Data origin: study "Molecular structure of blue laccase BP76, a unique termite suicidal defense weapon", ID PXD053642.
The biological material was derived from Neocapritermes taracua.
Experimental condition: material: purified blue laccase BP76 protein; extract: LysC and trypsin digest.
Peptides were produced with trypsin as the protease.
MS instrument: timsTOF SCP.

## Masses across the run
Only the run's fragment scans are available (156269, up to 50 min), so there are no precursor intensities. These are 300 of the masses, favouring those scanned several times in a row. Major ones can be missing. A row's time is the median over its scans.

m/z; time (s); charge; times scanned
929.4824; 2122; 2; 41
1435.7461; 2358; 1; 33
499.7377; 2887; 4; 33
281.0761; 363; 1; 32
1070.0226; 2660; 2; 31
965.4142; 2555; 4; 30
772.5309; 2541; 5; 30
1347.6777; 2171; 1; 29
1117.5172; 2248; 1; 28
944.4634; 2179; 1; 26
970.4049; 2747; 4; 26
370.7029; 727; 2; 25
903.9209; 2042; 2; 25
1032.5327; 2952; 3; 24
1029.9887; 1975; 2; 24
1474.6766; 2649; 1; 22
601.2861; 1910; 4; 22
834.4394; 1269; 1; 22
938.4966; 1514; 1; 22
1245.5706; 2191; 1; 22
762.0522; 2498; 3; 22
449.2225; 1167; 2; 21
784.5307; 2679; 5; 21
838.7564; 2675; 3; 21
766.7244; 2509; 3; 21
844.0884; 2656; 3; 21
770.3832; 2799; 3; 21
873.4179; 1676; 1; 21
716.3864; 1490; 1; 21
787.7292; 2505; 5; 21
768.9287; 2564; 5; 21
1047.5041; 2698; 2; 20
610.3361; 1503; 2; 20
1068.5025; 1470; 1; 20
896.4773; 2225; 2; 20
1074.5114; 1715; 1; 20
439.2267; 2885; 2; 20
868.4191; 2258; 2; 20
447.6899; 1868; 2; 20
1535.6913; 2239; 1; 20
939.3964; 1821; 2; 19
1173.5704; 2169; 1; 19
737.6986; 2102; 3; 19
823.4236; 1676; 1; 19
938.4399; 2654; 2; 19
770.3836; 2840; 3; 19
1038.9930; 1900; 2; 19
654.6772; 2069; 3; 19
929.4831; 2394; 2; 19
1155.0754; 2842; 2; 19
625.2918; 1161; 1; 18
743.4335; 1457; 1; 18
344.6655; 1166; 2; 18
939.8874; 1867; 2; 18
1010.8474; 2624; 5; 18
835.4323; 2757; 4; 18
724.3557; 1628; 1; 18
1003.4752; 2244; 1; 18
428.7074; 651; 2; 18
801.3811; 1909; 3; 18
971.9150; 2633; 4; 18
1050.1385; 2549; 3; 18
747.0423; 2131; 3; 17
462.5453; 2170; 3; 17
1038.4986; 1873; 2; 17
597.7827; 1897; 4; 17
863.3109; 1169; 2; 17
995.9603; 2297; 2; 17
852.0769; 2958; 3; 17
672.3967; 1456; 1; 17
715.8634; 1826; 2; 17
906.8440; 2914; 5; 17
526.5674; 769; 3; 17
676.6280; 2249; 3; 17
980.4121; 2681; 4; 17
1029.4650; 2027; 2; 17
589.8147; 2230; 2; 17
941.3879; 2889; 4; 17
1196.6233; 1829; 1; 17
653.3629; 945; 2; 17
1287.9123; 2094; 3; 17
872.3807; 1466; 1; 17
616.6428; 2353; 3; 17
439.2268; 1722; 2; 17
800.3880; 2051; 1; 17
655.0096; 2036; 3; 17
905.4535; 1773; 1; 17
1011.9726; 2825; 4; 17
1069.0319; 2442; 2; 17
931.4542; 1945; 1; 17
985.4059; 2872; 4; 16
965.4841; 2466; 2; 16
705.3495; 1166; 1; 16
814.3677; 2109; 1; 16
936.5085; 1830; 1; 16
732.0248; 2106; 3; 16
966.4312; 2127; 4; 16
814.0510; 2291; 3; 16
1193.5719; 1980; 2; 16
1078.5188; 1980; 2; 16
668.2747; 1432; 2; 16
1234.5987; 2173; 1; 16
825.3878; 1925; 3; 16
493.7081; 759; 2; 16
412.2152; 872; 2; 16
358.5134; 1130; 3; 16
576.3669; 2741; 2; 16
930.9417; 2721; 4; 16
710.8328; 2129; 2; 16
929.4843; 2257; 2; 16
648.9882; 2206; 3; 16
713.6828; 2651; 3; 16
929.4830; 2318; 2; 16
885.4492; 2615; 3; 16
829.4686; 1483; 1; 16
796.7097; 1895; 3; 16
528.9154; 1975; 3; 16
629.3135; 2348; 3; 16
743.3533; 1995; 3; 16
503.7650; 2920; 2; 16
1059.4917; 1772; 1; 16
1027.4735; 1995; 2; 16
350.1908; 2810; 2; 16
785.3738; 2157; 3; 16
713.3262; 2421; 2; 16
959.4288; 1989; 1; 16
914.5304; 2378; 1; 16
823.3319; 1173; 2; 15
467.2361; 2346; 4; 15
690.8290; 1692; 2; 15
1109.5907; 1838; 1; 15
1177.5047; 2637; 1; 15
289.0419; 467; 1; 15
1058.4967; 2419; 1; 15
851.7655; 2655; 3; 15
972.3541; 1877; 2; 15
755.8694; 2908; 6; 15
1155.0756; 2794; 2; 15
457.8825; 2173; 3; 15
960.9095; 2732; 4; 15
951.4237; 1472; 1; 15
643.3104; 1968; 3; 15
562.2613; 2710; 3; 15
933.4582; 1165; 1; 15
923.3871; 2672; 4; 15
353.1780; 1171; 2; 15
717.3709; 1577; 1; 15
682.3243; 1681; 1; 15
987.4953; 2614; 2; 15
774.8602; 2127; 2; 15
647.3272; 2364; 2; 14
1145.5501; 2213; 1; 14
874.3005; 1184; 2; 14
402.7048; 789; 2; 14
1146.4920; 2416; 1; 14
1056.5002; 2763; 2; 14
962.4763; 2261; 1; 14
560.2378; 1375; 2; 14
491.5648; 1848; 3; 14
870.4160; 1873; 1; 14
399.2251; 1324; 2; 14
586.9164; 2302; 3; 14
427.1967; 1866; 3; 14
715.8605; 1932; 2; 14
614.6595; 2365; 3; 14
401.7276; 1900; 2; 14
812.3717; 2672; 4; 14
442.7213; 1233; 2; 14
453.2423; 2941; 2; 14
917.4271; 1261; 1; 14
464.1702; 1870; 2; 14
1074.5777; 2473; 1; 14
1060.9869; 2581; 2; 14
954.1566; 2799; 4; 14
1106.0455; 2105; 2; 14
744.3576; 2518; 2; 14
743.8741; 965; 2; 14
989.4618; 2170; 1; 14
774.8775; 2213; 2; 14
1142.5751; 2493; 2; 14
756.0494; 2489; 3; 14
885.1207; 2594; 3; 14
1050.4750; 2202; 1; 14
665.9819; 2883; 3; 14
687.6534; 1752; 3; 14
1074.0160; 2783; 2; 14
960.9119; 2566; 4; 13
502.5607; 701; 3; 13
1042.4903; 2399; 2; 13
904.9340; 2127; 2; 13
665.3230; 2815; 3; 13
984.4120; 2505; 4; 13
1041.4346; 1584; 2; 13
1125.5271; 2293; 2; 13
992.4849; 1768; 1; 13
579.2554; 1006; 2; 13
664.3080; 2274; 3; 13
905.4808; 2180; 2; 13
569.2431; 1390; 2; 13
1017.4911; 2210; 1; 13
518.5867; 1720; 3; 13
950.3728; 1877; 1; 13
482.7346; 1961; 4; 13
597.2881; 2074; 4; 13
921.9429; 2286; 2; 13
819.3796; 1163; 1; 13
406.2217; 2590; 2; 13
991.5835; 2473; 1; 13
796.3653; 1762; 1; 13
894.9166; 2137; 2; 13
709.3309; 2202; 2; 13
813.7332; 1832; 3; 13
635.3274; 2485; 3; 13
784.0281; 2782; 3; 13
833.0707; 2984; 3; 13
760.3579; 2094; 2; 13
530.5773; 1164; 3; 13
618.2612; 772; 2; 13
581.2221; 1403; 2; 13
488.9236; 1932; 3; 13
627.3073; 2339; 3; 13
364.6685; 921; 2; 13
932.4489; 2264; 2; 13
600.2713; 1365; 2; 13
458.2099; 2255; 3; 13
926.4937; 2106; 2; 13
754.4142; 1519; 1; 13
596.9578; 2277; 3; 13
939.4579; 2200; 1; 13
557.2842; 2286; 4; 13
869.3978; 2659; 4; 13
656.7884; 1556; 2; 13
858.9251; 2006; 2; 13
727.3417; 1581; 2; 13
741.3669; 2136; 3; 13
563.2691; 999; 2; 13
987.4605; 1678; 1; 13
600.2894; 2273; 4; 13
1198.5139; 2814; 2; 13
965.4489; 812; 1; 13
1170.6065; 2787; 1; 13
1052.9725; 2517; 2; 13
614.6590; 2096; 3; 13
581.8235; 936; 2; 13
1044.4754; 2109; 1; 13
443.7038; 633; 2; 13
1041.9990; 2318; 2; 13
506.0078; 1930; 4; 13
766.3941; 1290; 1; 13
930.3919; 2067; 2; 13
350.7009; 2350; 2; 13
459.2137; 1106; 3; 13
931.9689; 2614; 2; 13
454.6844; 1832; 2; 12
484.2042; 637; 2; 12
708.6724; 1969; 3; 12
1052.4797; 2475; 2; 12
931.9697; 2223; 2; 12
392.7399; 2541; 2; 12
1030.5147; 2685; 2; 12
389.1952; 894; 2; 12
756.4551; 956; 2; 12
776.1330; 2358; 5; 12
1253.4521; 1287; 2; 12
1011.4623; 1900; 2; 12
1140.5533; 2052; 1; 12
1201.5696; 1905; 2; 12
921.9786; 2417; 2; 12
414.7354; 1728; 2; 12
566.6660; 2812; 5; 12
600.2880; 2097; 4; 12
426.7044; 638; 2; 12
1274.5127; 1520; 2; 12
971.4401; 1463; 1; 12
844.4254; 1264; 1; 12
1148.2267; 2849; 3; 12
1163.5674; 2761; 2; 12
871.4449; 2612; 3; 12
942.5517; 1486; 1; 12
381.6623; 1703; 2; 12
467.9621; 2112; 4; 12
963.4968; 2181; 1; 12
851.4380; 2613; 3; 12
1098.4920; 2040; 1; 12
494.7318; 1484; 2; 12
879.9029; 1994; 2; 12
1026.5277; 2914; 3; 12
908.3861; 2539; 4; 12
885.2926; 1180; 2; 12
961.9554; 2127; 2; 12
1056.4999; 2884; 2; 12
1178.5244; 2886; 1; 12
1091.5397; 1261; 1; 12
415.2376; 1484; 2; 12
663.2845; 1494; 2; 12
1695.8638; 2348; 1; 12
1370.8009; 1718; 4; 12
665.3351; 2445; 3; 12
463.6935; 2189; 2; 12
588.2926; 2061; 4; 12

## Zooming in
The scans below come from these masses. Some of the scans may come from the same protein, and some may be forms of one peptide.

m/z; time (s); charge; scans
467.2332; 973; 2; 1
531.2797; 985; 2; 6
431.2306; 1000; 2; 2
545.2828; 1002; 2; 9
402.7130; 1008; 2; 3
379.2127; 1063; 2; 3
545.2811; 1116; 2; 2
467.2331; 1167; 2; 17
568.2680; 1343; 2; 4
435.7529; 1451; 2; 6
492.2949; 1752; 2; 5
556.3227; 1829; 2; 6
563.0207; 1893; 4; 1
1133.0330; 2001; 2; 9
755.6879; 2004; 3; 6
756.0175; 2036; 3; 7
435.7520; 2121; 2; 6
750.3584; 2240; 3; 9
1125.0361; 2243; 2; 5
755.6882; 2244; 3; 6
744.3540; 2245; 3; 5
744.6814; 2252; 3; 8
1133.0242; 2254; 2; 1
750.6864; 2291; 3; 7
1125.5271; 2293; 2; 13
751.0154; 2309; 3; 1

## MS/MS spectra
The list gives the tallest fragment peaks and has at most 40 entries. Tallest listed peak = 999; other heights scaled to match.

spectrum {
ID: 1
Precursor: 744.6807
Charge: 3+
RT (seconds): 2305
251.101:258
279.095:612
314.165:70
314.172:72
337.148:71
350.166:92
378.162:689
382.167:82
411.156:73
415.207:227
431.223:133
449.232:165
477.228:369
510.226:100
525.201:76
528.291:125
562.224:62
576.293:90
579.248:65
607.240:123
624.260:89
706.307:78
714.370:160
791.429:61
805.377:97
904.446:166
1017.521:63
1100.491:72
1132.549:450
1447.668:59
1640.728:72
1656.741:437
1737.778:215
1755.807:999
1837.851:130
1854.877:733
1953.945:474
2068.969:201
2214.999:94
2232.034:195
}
Annotation:
y(3) 415.207
y(4) 528.291
y(5) 714.370
y(9) 1132.549
y(14) 1656.741
y(15) 1755.807
y(16) 1854.877
y(17) 1953.945
y(18) 2068.969
b(2) 279.095
b(3) 378.162
b(4) 477.228
b(5) 576.293
b(10) 1100.491
y(16)-NH3 1837.851
a(2) 251.101
a(3) 350.166
a(4) 449.232
p 2232.034
internal VNAN(-nh3) 382.167
internal NAN(-nh3)Q 411.156
ID: YDVVVNAN(-nh3)QNPGTYWIHMK (0.20); alternatively YDVVVN(-nh3)ANQNPGTYWIHMK (0.20); alternatively YDVVVNANQN(-nh3)PGTYWIHMK (0.20); alternatively YDVVVNANQ(-nh3)NPGTYWIHMK (0.15); alternatively another sequence or form (0.25)
Protein: Laccase BP76 (A0A0S3AND7, Neocapritermes taracua), if the peptide is right

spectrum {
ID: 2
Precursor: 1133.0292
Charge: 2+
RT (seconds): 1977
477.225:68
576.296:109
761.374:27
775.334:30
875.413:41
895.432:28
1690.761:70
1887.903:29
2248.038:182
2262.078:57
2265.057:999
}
Annotation:
y(16) 1887.903
b(4) 477.225
b(5) 576.296
b(7) 761.374
b(8) 875.413
p 2265.057
ID: YDVVVNANQNPGTYWIHM(ox)K (0.65); alternatively YDVVVNANQNP(ox)GTYWIHMK (0.20); alternatively another sequence or form (0.15)
Protein: Laccase BP76 (A0A0S3AND7, Neocapritermes taracua)

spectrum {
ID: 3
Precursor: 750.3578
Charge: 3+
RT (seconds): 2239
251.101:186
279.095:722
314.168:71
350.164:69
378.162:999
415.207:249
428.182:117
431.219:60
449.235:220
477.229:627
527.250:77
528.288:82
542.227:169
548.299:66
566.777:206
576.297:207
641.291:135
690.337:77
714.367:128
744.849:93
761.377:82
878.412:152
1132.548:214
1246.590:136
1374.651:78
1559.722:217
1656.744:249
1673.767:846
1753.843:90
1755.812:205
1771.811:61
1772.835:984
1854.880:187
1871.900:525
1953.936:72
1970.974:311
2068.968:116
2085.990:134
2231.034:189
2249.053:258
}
Annotation:
y(3) 415.207
y(4) 528.288
y(5) 714.367
y(9) 1132.548
y(9)++ 566.777
y(10) 1246.590
y(11) 1374.651
y(12)++ 744.849
y(13) 1559.722
y(14) 1673.767
y(15) 1772.835
y(16) 1871.900
y(17) 1970.974
y(18) 2085.990
b(2) 279.095
b(3) 378.162
b(4) 477.229
b(5) 576.297
b(6) 690.337
b(7) 761.377
y(14)-NH3 1656.744
y(15)-NH3 1755.812
y(15)-NH3++ 878.412
y(16)-NH3 1854.880
y(18)-NH3 2068.968
a(2) 251.101
a(3) 350.164
a(4) 449.235
a(5) 548.299
p 2249.053
internal DVV 314.168
internal NANQ 428.182
ID: YDVVVNANQNPGTYWIHMK (0.99)
Protein: Laccase BP76 (A0A0S3AND7, Neocapritermes taracua)

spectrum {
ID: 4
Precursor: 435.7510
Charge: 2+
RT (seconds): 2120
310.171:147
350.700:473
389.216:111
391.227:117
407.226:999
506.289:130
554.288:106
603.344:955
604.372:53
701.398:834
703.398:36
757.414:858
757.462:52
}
Annotation:
y(2) 310.171
y(3) 407.226
y(4) 506.289
y(5) 603.344
y(6)++ 350.700
y(7) 757.414
internal PPVP 391.227
internal PPVPY 554.288
ID: IGPPVPYK (0.99)
Protein: Laccase BP76 (A0A0S3AND7, Neocapritermes taracua)

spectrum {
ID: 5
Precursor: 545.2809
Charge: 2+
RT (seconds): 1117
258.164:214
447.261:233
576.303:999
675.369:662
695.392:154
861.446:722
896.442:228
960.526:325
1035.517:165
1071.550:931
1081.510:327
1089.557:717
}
Annotation:
y(4) 447.261
y(5) 576.303
y(6) 675.369
y(7) 861.446
p 1089.557
ID: EVWVESGKR (0.99)
Protein: Laccase BP76 (A0A0S3AND7, Neocapritermes taracua)

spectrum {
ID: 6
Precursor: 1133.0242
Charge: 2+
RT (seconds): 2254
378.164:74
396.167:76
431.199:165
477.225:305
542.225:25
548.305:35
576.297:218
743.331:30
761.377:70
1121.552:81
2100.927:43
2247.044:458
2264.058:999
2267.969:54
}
Against scan 3, this peptide measures about 15.98 Da heavier. Shared peaks include that scan's b(3), b(4), b(5) and b(7). Shifted by that mass: scan 3's y(3) to 431.199.
Annotation:
y(3) 431.199
b(3) 378.164
b(4) 477.225
b(5) 576.297
b(7) 761.377
b(18)-H2O 2100.927
a(5) 548.305
ID: YDVVVNANQNPGTYWIHM(ox)K (0.80); alternatively another sequence or form (0.20)
Protein: Laccase BP76 (A0A0S3AND7, Neocapritermes taracua), if the peptide is right

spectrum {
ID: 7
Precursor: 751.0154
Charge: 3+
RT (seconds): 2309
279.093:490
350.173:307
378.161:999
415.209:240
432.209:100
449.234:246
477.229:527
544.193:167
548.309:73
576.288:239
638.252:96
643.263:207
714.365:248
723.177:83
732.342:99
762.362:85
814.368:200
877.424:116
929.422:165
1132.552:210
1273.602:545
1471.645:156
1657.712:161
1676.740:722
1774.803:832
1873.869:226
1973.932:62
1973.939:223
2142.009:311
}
Annotation:
y(3) 415.209
y(5) 714.365
y(6) 877.424
y(9) 1132.552
y(15) 1774.803
y(16) 1873.869
b(2) 279.093
b(3) 378.161
b(4) 477.229
b(5) 576.288
b(7) 762.362
y(12)-H2O 1471.645
y(14)-H2O 1657.712
a(3) 350.173
a(4) 449.234
ID: YDVVVN(deam)ANQ(deam)NPGTYWIHMK (0.30); alternatively YDVVVN(deam)AN(deam)QNPGTYWIHMK (0.25); alternatively YDVVVN(deam)ANQN(deam)PGTYWIHMK (0.15); alternatively YDVVVNAN(deam)Q(deam)NPGTYWIHMK (0.10); alternatively another sequence or form (0.20)
Protein: Laccase BP76 (A0A0S3AND7, Neocapritermes taracua), if the peptide is right

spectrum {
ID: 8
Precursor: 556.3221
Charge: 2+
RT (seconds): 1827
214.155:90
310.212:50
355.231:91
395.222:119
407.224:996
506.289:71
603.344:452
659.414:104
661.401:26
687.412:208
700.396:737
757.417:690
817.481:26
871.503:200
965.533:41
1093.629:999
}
Against scan 4, this peptide measures about 241.14 Da heavier. Recurring here: that scan's y(3), y(4), y(5) and y(7).
Annotation:
y(3) 407.224
y(4) 506.289
y(5) 603.344
y(6) 700.396
y(7) 757.417
b(3) 355.231
b(9) 965.533
b(4)-NH3 395.222
b(7)-H2O 687.412
a(2) 214.155
ID: QLIGPPVPYK (0.99)
Protein: Laccase BP76 (A0A0S3AND7, Neocapritermes taracua)

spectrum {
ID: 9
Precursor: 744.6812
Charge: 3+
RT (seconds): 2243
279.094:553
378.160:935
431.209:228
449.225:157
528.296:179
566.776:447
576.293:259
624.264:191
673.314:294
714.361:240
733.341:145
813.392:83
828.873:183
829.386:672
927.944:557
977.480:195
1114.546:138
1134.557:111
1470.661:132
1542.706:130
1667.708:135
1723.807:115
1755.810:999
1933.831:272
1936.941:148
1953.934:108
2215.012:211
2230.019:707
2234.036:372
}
Annotation:
y(4) 528.296
y(5) 714.361
y(9)++ 566.776
y(13) 1542.706
y(14)++ 828.873
y(15) 1755.810
y(16)++ 927.944
y(17) 1953.934
y(17)++ 977.480
b(2) 279.094
b(3) 378.160
b(5) 576.293
y(9)-H2O 1114.546
y(17)-NH3 1936.941
b(6)-NH3 673.314
ID: YDVVVNAN(-nh3)QNPGTYWIHMK (0.10); alternatively YDVVVNANQN(-nh3)PGTYWIHMK (0.10); alternatively YDVVVNANQ(-nh3)NPGTYWIHMK (0.10); alternatively YDVVVN(-nh3)ANQNPGTYWIHMK (0.10); alternatively another sequence or form (0.60)
Protein: Laccase BP76 (A0A0S3AND7, Neocapritermes taracua), if the peptide is right

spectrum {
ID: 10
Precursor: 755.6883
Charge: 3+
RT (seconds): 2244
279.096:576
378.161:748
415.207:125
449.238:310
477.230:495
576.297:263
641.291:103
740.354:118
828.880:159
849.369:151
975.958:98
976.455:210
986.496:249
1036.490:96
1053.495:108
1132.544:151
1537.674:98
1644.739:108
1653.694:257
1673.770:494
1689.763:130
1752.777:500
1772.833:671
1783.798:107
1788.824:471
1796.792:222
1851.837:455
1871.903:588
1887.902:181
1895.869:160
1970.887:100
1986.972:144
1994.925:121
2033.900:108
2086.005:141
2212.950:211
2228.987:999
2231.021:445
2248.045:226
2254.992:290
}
Against scan 3, the neutral mass is about 15.99 Da heavier. Recurring here: scan 3's b(2), b(3), b(4), b(5) and y(3). Moved by the same mass: that scan's y(14) to 1689.763, y(15) to 1788.824, y(16) to 1887.902, y(17) to 1986.972.
Annotation:
y(3) 415.207
y(14) 1689.763
y(15) 1788.824
y(16) 1887.902
y(17) 1986.972
b(2) 279.096
b(3) 378.161
b(4) 477.230
b(5) 576.297
b(17)-NH3 1970.887
a(4) 449.238
ID: YDVVVNANQNP(ox)GTYWIHMK (0.65); alternatively YDVVVNANQNPGTYW(ox)IHMK (0.15); alternatively YDVVVNANQNPGTYWIHM(ox)K (0.10)
Protein: Laccase BP76 (A0A0S3AND7, Neocapritermes taracua)

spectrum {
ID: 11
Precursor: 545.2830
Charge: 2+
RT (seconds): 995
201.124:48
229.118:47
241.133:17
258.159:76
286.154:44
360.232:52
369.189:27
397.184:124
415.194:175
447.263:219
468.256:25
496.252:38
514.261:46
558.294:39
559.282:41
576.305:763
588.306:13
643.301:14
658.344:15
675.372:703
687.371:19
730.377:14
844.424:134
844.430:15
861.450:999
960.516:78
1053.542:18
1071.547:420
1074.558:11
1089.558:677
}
Same precursor as scan 5, but 2 min earlier. Shared peaks include that scan's y(4), y(5), y(6) and y(7).
Annotation:
y(3) 360.232
y(4) 447.263
y(5) 576.305
y(6) 675.372
y(7) 861.450
y(8) 960.516
b(2) 229.118
b(3) 415.194
b(4) 514.261
b(5) 643.301
y(5)-H2O 558.294
y(5)-NH3 559.282
y(6)-NH3 658.344
y(7)-NH3 844.430
b(3)-H2O 397.184
b(4)-H2O 496.252
a(2) 201.124
p 1089.558
internal VW-CO 258.159
internal VW 286.154
ID: EVWVESGKR (0.99)
Protein: Laccase BP76 (A0A0S3AND7, Neocapritermes taracua)

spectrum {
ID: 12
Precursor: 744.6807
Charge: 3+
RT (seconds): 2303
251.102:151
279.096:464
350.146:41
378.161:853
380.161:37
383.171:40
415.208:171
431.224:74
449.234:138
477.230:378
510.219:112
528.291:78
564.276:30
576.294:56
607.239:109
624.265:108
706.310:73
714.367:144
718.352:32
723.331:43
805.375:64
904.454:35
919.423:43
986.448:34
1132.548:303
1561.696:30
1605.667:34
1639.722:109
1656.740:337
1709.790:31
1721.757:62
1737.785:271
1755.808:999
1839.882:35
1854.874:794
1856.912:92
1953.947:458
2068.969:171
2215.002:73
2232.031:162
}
Annotation:
y(3) 415.208
y(4) 528.291
y(5) 714.367
y(9) 1132.548
y(14) 1656.740
y(15) 1755.808
y(16) 1854.874
y(17) 1953.947
y(18) 2068.969
b(2) 279.096
b(3) 378.161
b(4) 477.230
b(5) 576.294
b(9) 986.448
y(14)-NH3 1639.722
y(15)-H2O 1737.785
y(16)-NH3++ 919.423
a(2) 251.102
a(4) 449.234
p 2232.031
internal YW 350.146
internal TYWI 564.276
internal PGTYWI 718.352
ID: YDVVVNAN(-nh3)QNPGTYWIHMK (0.25); alternatively YDVVVN(-nh3)ANQNPGTYWIHMK (0.20); alternatively YDVVVNANQ(-nh3)NPGTYWIHMK (0.15); alternatively YDVVVNANQN(-nh3)PGTYWIHMK (0.15); alternatively another sequence or form (0.25)
Protein: Laccase BP76 (A0A0S3AND7, Neocapritermes taracua), if the peptide is right

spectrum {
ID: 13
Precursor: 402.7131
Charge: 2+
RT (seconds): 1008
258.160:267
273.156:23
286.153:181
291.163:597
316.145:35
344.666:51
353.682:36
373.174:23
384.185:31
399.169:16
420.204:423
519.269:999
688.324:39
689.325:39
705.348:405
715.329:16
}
Annotation:
y(3) 291.163
y(4) 420.204
y(5) 519.269
y(6) 705.348
b(2) 286.153
y(3)-H2O 273.156
y(6)-NH3 688.324
y(6)-NH3++ 344.666
a(2) 258.160
internal VES 316.145
ID: VWVESGK (0.99)
Protein: Laccase BP76 (A0A0S3AND7, Neocapritermes taracua)

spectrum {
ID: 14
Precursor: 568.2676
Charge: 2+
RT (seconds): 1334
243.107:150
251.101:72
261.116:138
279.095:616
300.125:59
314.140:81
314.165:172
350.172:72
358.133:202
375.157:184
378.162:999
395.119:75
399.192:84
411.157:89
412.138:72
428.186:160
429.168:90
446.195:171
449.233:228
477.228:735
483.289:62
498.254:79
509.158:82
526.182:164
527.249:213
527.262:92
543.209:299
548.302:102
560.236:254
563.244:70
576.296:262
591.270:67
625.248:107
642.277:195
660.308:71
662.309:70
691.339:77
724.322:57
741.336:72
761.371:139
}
Relative to scan 3, this peptide measures about 1113.53 Da lighter. The peaks in common include scan 3's b(2), b(3), b(4), b(5) and b(7). Moved by the same mass: scan 3's y(11) to 261.116 (y(2) here), y(13) to 446.195 (y(4) here), y(14) to 560.236 (y(5) here).
Annotation:
y(2) 261.116
y(3) 375.157
y(4) 446.195
y(5) 560.236
b(2) 279.095
b(3) 378.162
b(4) 477.228
b(5) 576.296
b(7) 761.371
y(2)-H2O 243.107
y(3)-NH3 358.133
y(4)-H2O 428.186
y(4)-NH3 429.168
y(5)-NH3 543.209
y(6)-NH3 642.277
a(2) 251.101
a(4) 449.233
a(5) 548.302
internal NAN 300.125
internal ANQ 314.140
internal DVV 314.165
internal VNAN 399.192
ID: YDVVVNANQN (0.99)
Protein: Laccase BP76 (A0A0S3AND7, Neocapritermes taracua)

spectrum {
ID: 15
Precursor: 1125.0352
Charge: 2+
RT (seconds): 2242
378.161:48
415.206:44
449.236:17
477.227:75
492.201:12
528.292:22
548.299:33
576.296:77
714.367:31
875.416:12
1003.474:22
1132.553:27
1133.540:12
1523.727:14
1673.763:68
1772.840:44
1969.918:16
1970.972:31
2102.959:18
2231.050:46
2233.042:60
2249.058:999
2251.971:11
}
Same neutral mass as scan 3, at another charge and at about the same time. Shared peaks include scan 3's b(5), y(3), y(4), y(5), y(9), y(14), y(15) and y(17).
Annotation:
y(3) 415.206
y(4) 528.292
y(5) 714.367
y(9) 1132.553
y(14) 1673.763
y(15) 1772.840
y(17) 1970.972
b(3) 378.161
b(4) 477.227
b(5) 576.296
b(8) 875.416
b(9) 1003.474
b(18) 2102.959
a(4) 449.236
a(5) 548.299
p 2249.058
ID: YDVVVNANQNPGTYWIHMK (0.99)
Protein: Laccase BP76 (A0A0S3AND7, Neocapritermes taracua)

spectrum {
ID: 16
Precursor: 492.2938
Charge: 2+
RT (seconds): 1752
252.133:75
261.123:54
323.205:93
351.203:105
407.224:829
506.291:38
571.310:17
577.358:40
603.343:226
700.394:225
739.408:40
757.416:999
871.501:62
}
Relative to scan 4, this peptide measures about 113.09 Da heavier. The peaks in common include that scan's y(3), y(4), y(5) and y(7).
Annotation:
y(3) 407.224
y(4) 506.291
y(5) 603.343
y(6) 700.394
y(7) 757.416
b(6) 577.358
internal GPP 252.133
ID: LIGPPVPYK (0.99)
Protein: Laccase BP76 (A0A0S3AND7, Neocapritermes taracua)

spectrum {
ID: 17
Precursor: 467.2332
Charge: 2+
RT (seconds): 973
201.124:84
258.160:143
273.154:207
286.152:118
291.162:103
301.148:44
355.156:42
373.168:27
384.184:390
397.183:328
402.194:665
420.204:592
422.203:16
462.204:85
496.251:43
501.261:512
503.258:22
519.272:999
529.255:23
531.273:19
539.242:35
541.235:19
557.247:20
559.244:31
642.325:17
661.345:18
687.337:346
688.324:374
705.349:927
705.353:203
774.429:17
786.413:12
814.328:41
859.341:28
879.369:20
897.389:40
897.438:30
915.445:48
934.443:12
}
Against scan 13, the neutral mass is about 129.04 Da heavier. Recurring here: scan 13's y(3), y(4), y(5) and y(6).
Annotation:
y(3) 291.162
y(4) 420.204
y(5) 519.272
y(6) 705.353
y(3)-H2O 273.154
y(4)-H2O 402.194
y(5)-H2O 501.261
y(6)-H2O 687.337
y(6)-NH3 688.324
y(7)-H2O 786.413
b(3)-H2O 397.183
b(4)-H2O 496.251
a(2) 201.124
internal VW-CO 258.160
internal VW 286.152
ID: EVWVESGK (0.99)
Protein: Laccase BP76 (A0A0S3AND7, Neocapritermes taracua)

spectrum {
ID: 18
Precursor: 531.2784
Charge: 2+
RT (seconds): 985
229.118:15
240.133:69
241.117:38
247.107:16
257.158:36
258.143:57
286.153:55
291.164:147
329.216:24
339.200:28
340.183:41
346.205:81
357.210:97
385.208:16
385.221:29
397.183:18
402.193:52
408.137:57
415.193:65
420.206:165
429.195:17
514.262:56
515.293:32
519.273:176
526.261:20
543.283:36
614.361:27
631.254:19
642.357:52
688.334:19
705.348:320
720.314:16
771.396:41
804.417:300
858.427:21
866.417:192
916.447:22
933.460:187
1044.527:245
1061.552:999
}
Relative to scan 17, this peptide measures about 128.09 Da heavier. The peaks in common include scan 17's y(3), y(4), y(5) and y(6).
Annotation:
y(3) 291.164
y(4) 420.206
y(5) 519.273
y(6) 705.348
y(7) 804.417
y(8) 933.460
b(2) 258.143
b(3) 357.210
b(4) 543.283
b(5) 642.357
b(6) 771.396
b(7) 858.427
y(4)-H2O 402.193
b(2)-H2O 240.133
b(2)-NH3 241.117
b(3)-H2O 339.200
b(3)-NH3 340.183
b(4)-NH3 526.261
a(3) 329.216
a(4) 515.293
a(5) 614.361
p 1061.552
internal EV 229.118
internal VW 286.153
internal VWV 385.221
internal EVW-H2O 397.183
internal EVW 415.193
internal EVWV 514.262
ID: KEVWVESGK (0.99)
Protein: Laccase BP76 (A0A0S3AND7, Neocapritermes taracua)

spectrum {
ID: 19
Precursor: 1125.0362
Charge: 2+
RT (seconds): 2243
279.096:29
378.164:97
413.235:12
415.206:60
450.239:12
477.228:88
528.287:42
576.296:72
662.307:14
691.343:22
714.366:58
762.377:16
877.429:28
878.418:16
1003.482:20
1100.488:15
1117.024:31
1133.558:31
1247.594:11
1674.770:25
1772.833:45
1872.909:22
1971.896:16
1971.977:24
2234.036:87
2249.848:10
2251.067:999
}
The same precursor as scan 15 and at about the same time. The peaks in common include scan 15's b(3), b(4), b(5), b(9), y(3), y(4), y(5) and y(15).
Annotation:
y(3) 415.206
y(4) 528.287
y(5) 714.366
y(6) 877.429
y(15) 1772.833
b(2) 279.096
b(3) 378.164
b(4) 477.228
b(5) 576.296
b(9) 1003.482
b(17) 1971.896
y(15)-NH3++ 878.418
b(10)-NH3 1100.488
internal DVVV 413.235
ID: YDVVVNANQNPGTYWIHMK (0.99)
Protein: Laccase BP76 (A0A0S3AND7, Neocapritermes taracua)

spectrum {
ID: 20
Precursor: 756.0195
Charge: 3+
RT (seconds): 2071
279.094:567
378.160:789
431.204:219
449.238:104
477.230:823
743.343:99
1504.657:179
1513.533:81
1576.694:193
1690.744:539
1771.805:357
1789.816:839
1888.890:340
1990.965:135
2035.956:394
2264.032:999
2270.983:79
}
Annotation:
y(3) 431.204
y(13) 1576.694
y(14) 1690.744
y(15) 1789.816
y(16) 1888.890
b(2) 279.094
b(3) 378.160
b(4) 477.230
y(15)-H2O 1771.805
a(4) 449.238
ID: YDVVVNANQ(deam)NPGTYWIHM(ox)K (0.30); alternatively YDVVVNAN(deam)QNPGTYWIHM(ox)K (0.30); alternatively YDVVVN(deam)ANQNPGTYWIHM(ox)K (0.15); alternatively YDVVVNANQN(deam)PGTYWIHM(ox)K (0.10); alternatively another sequence or form (0.15)
Protein: Laccase BP76 (A0A0S3AND7, Neocapritermes taracua)

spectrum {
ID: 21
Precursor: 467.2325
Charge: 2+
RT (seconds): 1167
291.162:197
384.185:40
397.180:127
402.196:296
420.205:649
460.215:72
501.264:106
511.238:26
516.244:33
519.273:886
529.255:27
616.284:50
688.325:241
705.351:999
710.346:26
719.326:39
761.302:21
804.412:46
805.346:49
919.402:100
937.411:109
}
Same precursor as scan 17, but 3 min later. The peaks in common include scan 17's y(3), y(4), y(5) and y(6).
Annotation:
y(3) 291.162
y(4) 420.205
y(5) 519.273
y(6) 705.351
y(7) 804.412
y(4)-H2O 402.196
y(5)-H2O 501.264
y(6)-NH3 688.325
b(3)-H2O 397.180
ID: EVWVESGK (0.99)
Protein: Laccase BP76 (A0A0S3AND7, Neocapritermes taracua)

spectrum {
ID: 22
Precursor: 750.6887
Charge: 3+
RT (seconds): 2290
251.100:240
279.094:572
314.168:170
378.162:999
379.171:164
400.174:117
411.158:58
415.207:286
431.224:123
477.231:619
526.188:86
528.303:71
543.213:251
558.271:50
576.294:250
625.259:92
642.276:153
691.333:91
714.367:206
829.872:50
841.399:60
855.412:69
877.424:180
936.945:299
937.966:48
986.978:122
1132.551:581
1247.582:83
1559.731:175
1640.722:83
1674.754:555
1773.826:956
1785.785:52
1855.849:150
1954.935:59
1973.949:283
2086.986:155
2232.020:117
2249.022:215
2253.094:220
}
Annotation:
y(3) 415.207
y(4) 528.303
y(5) 714.367
y(6) 877.424
y(9) 1132.551
y(13) 1559.731
y(14) 1674.754
y(15) 1773.826
y(16)++ 936.945
y(18) 2086.986
b(2) 279.094
b(3) 378.162
b(4) 477.231
b(5) 576.294
b(6) 691.333
y(9)-NH3++ 558.271
y(16)-NH3 1855.849
y(17)-NH3 1954.935
a(2) 251.100
internal DVV 314.168
ID: YDVVVN(deam)ANQNPGTYWIHMK (0.50); alternatively YDVVVNANQN(deam)PGTYWIHMK (0.40)
Protein: Laccase BP76 (A0A0S3AND7, Neocapritermes taracua)

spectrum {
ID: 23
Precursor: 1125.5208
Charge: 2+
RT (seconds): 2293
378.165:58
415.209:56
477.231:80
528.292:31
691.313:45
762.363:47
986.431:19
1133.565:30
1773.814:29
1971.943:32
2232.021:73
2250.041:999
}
Compared with scan 19, the neutral mass is about 0.97 Da heavier. Recurring here: that scan's b(3), b(4), y(3) and y(4). Moved by the same mass: scan 19's y(15) to 1773.814.
Annotation:
y(3) 415.209
y(4) 528.292
y(15) 1773.814
y(17) 1971.943
b(3) 378.165
b(4) 477.231
b(6) 691.313
b(7) 762.363
b(9)-H2O 986.431
p 2250.041
ID: YDVVVN(deam)ANQNPGTYWIHMK (0.80); alternatively another sequence or form (0.20)
Protein: Laccase BP76 (A0A0S3AND7, Neocapritermes taracua), if the peptide is right

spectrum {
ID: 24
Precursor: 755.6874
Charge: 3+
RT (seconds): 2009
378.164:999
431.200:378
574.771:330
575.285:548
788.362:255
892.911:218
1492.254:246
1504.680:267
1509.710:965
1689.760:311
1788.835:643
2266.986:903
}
Against scan 19, this peptide measures about 15.98 Da heavier. Shared peaks include that scan's b(3). Shifted by that mass: scan 19's y(3) to 431.200, y(15) to 1788.835.
Annotation:
y(3) 431.200
y(9)++ 574.771
y(12) 1504.680
y(13)++ 788.362
y(14) 1689.760
y(15) 1788.835
b(3) 378.164
ID: YDVVVNANQNPGTYWIHM(ox)K (0.85); alternatively another sequence or form (0.15)
Protein: Laccase BP76 (A0A0S3AND7, Neocapritermes taracua)

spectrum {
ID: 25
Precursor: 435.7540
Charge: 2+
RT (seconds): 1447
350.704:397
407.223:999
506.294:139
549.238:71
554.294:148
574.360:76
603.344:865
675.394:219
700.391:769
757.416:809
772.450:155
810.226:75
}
The same precursor as scan 4, but 11 min earlier. Shared peaks include scan 4's y(3), y(4), y(5), y(6)++ and y(7).
Annotation:
y(3) 407.223
y(4) 506.294
y(5) 603.344
y(6) 700.391
y(6)++ 350.704
y(7) 757.416
internal PPVPY 554.294
ID: IGPPVPYK (0.99)
Protein: Laccase BP76 (A0A0S3AND7, Neocapritermes taracua)

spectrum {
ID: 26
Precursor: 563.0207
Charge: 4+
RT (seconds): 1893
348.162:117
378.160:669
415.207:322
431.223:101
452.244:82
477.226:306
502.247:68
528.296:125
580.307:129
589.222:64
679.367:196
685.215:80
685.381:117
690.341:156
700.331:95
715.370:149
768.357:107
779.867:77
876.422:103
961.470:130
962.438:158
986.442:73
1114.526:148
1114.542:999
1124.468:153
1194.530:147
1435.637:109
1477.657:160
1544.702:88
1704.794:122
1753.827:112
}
The same neutral mass as scan 3, in a different charge state, but 6 min earlier. Recurring here: that scan's b(3), b(4), b(6), y(3) and y(4).
Annotation:
y(3) 415.207
y(4) 528.296
b(3) 378.160
b(4) 477.226
b(6) 690.341
y(7)-NH3 961.470
y(9)-H2O 1114.542
b(9)-NH3 986.442
b(15)-NH3 1704.794
ID: YDVVVNANQNPGTYWIHMK (0.90)
Protein: Laccase BP76 (A0A0S3AND7, Neocapritermes taracua)

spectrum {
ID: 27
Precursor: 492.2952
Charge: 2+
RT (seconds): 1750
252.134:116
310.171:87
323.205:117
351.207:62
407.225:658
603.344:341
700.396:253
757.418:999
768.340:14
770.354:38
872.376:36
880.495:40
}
Same precursor as scan 16 and at about the same time. Recurring here: that scan's y(3), y(5), y(6) and y(7).
Annotation:
y(2) 310.171
y(3) 407.225
y(5) 603.344
y(6) 700.396
y(7) 757.418
internal GPP 252.134
ID: LIGPPVPYK (0.99)
Protein: Laccase BP76 (A0A0S3AND7, Neocapritermes taracua)

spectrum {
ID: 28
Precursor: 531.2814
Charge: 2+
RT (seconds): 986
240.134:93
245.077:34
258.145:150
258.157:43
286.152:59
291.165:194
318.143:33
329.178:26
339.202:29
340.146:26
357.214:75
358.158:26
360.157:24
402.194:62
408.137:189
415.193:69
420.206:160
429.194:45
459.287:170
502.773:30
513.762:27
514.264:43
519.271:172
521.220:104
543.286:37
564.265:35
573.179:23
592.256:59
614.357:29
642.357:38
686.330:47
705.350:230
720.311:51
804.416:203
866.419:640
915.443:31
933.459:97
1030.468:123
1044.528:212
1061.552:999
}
Same precursor as scan 18 and at about the same time. The peaks in common include that scan's b(4), b(5), y(3), y(4), y(5), y(6), y(7) and y(8).
Annotation:
y(3) 291.165
y(4) 420.206
y(5) 519.271
y(6) 705.350
y(7) 804.416
y(8) 933.459
b(2) 258.145
b(3) 357.214
b(4) 543.286
b(5) 642.357
b(8) 915.443
y(4)-H2O 402.194
b(2)-H2O 240.134
b(3)-H2O 339.202
a(5) 614.357
p 1061.552
internal EVW 415.193
internal EVWV 514.264
ID: KEVWVESGK (0.99)
Protein: Laccase BP76 (A0A0S3AND7, Neocapritermes taracua)

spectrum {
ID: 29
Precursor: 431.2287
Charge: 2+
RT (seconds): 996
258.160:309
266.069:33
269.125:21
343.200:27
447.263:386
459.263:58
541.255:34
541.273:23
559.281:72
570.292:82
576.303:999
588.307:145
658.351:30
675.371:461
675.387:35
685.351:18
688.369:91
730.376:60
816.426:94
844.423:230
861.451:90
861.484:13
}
Relative to scan 5, the neutral mass is about 228.10 Da lighter. Recurring here: scan 5's y(4), y(5) and y(6).
Annotation:
y(4) 447.263
y(5) 576.303
y(6) 675.371
y(5)-NH3 559.281
y(6)-NH3 658.351
a(2) 258.160
ID: WVESGKR (0.95)
Protein: Laccase BP76 (A0A0S3AND7, Neocapritermes taracua)

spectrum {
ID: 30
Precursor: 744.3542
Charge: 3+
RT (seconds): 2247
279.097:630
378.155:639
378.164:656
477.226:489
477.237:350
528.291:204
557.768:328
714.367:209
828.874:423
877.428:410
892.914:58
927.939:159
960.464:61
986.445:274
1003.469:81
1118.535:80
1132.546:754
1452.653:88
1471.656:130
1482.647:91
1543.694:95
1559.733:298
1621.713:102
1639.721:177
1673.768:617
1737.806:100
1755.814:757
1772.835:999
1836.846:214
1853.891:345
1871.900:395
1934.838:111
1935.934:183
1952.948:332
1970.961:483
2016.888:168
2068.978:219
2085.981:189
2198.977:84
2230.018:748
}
Annotation: -
ID: no confident match

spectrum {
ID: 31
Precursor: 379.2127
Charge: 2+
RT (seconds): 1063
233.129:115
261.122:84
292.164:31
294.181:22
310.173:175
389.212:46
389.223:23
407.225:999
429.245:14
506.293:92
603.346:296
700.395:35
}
Compared with scan 4, the neutral mass is about 113.08 Da lighter. Recurring here: scan 4's y(2), y(3), y(4) and y(5).
Annotation:
y(2) 310.173
y(3) 407.225
y(4) 506.293
y(5) 603.346
y(6) 700.395
y(2)-H2O 292.164
y(3)-H2O 389.212
internal PY 261.122
internal PPV 294.181
ID: GPPVPYK (0.99)
Protein: Laccase BP76 (A0A0S3AND7, Neocapritermes taracua)

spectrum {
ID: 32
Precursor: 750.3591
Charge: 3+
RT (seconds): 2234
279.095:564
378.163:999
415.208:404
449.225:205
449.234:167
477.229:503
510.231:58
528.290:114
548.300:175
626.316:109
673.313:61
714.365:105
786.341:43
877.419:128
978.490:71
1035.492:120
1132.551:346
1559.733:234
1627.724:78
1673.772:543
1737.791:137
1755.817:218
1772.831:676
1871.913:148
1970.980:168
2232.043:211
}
Same neutral mass as scan 15, in a different charge state and at about the same time. Recurring here: scan 15's b(4), y(3), y(4), y(5), y(9), y(14), y(15) and y(17).
Annotation:
y(3) 415.208
y(4) 528.290
y(5) 714.365
y(6) 877.419
y(7) 978.490
y(8) 1035.492
y(9) 1132.551
y(13) 1559.733
y(14) 1673.772
y(15) 1772.831
y(16) 1871.913
y(17) 1970.980
b(2) 279.095
b(3) 378.163
b(4) 477.229
y(15)-NH3 1755.817
b(6)-NH3 673.313
a(4) 449.234
ID: YDVVVNANQNPGTYWIHMK (0.99)
Protein: Laccase BP76 (A0A0S3AND7, Neocapritermes taracua)

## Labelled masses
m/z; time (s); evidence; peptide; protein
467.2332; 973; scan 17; EVWVESGK; Laccase BP76 (A0A0S3AND7)
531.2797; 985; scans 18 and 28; KEVWVESGK; Laccase BP76 (A0A0S3AND7)
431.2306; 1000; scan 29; WVESGKR; Laccase BP76 (A0A0S3AND7)
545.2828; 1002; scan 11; EVWVESGKR; Laccase BP76 (A0A0S3AND7)
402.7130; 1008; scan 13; VWVESGK; Laccase BP76 (A0A0S3AND7)
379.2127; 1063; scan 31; GPPVPYK; Laccase BP76 (A0A0S3AND7)
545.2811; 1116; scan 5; EVWVESGKR; Laccase BP76 (A0A0S3AND7)
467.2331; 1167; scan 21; EVWVESGK; Laccase BP76 (A0A0S3AND7)
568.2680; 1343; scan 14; YDVVVNANQN; Laccase BP76 (A0A0S3AND7)
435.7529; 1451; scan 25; IGPPVPYK; Laccase BP76 (A0A0S3AND7)
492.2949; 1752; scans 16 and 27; LIGPPVPYK; Laccase BP76 (A0A0S3AND7)
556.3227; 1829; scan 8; QLIGPPVPYK; Laccase BP76 (A0A0S3AND7)
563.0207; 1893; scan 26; YDVVVNANQNPGTYWIHMK; Laccase BP76 (A0A0S3AND7)
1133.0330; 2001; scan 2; YDVVVNANQNPGTYWIHM(ox)K (site uncertain); Laccase BP76 (A0A0S3AND7)
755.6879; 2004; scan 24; YDVVVNANQNPGTYWIHM(ox)K; Laccase BP76 (A0A0S3AND7)
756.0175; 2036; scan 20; YDVVVNANQ(deam)NPGTYWIHM(ox)K (site uncertain); Laccase BP76 (A0A0S3AND7)
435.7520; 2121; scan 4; IGPPVPYK; Laccase BP76 (A0A0S3AND7)
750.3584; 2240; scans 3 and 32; YDVVVNANQNPGTYWIHMK; Laccase BP76 (A0A0S3AND7)
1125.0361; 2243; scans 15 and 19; YDVVVNANQNPGTYWIHMK; Laccase BP76 (A0A0S3AND7)
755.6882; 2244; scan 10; YDVVVNANQNP(ox)GTYWIHMK (site uncertain); Laccase BP76 (A0A0S3AND7)
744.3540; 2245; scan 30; unknown; -
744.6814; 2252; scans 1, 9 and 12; YDVVVNAN(-nh3)QNPGTYWIHMK (only a guess); Laccase BP76 (A0A0S3AND7), if the peptide is right
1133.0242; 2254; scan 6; YDVVVNANQNPGTYWIHM(ox)K (uncertain); Laccase BP76 (A0A0S3AND7), if the peptide is right
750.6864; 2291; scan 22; YDVVVN(deam)ANQNPGTYWIHMK (site uncertain); Laccase BP76 (A0A0S3AND7)
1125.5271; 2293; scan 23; YDVVVN(deam)ANQNPGTYWIHMK (uncertain); Laccase BP76 (A0A0S3AND7), if the peptide is right
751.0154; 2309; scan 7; YDVVVN(deam)ANQ(deam)NPGTYWIHMK (only a guess); Laccase BP76 (A0A0S3AND7), if the peptide is right

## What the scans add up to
- Scans 2, 3, 4, 5, 8, 10, 11, 13, 14, 15, 16, 17, 18, 19, 20, 21, 22, 24, 25, 26, 27, 28, 29, 31 and 32: 11 peptides of Laccase BP76 (A0A0S3AND7, Neocapritermes taracua). These scans cover residues 264-282 and 332-350 of its 657 residues. Scans 1, 6, 7, 9, 12 and 23 may belong here too.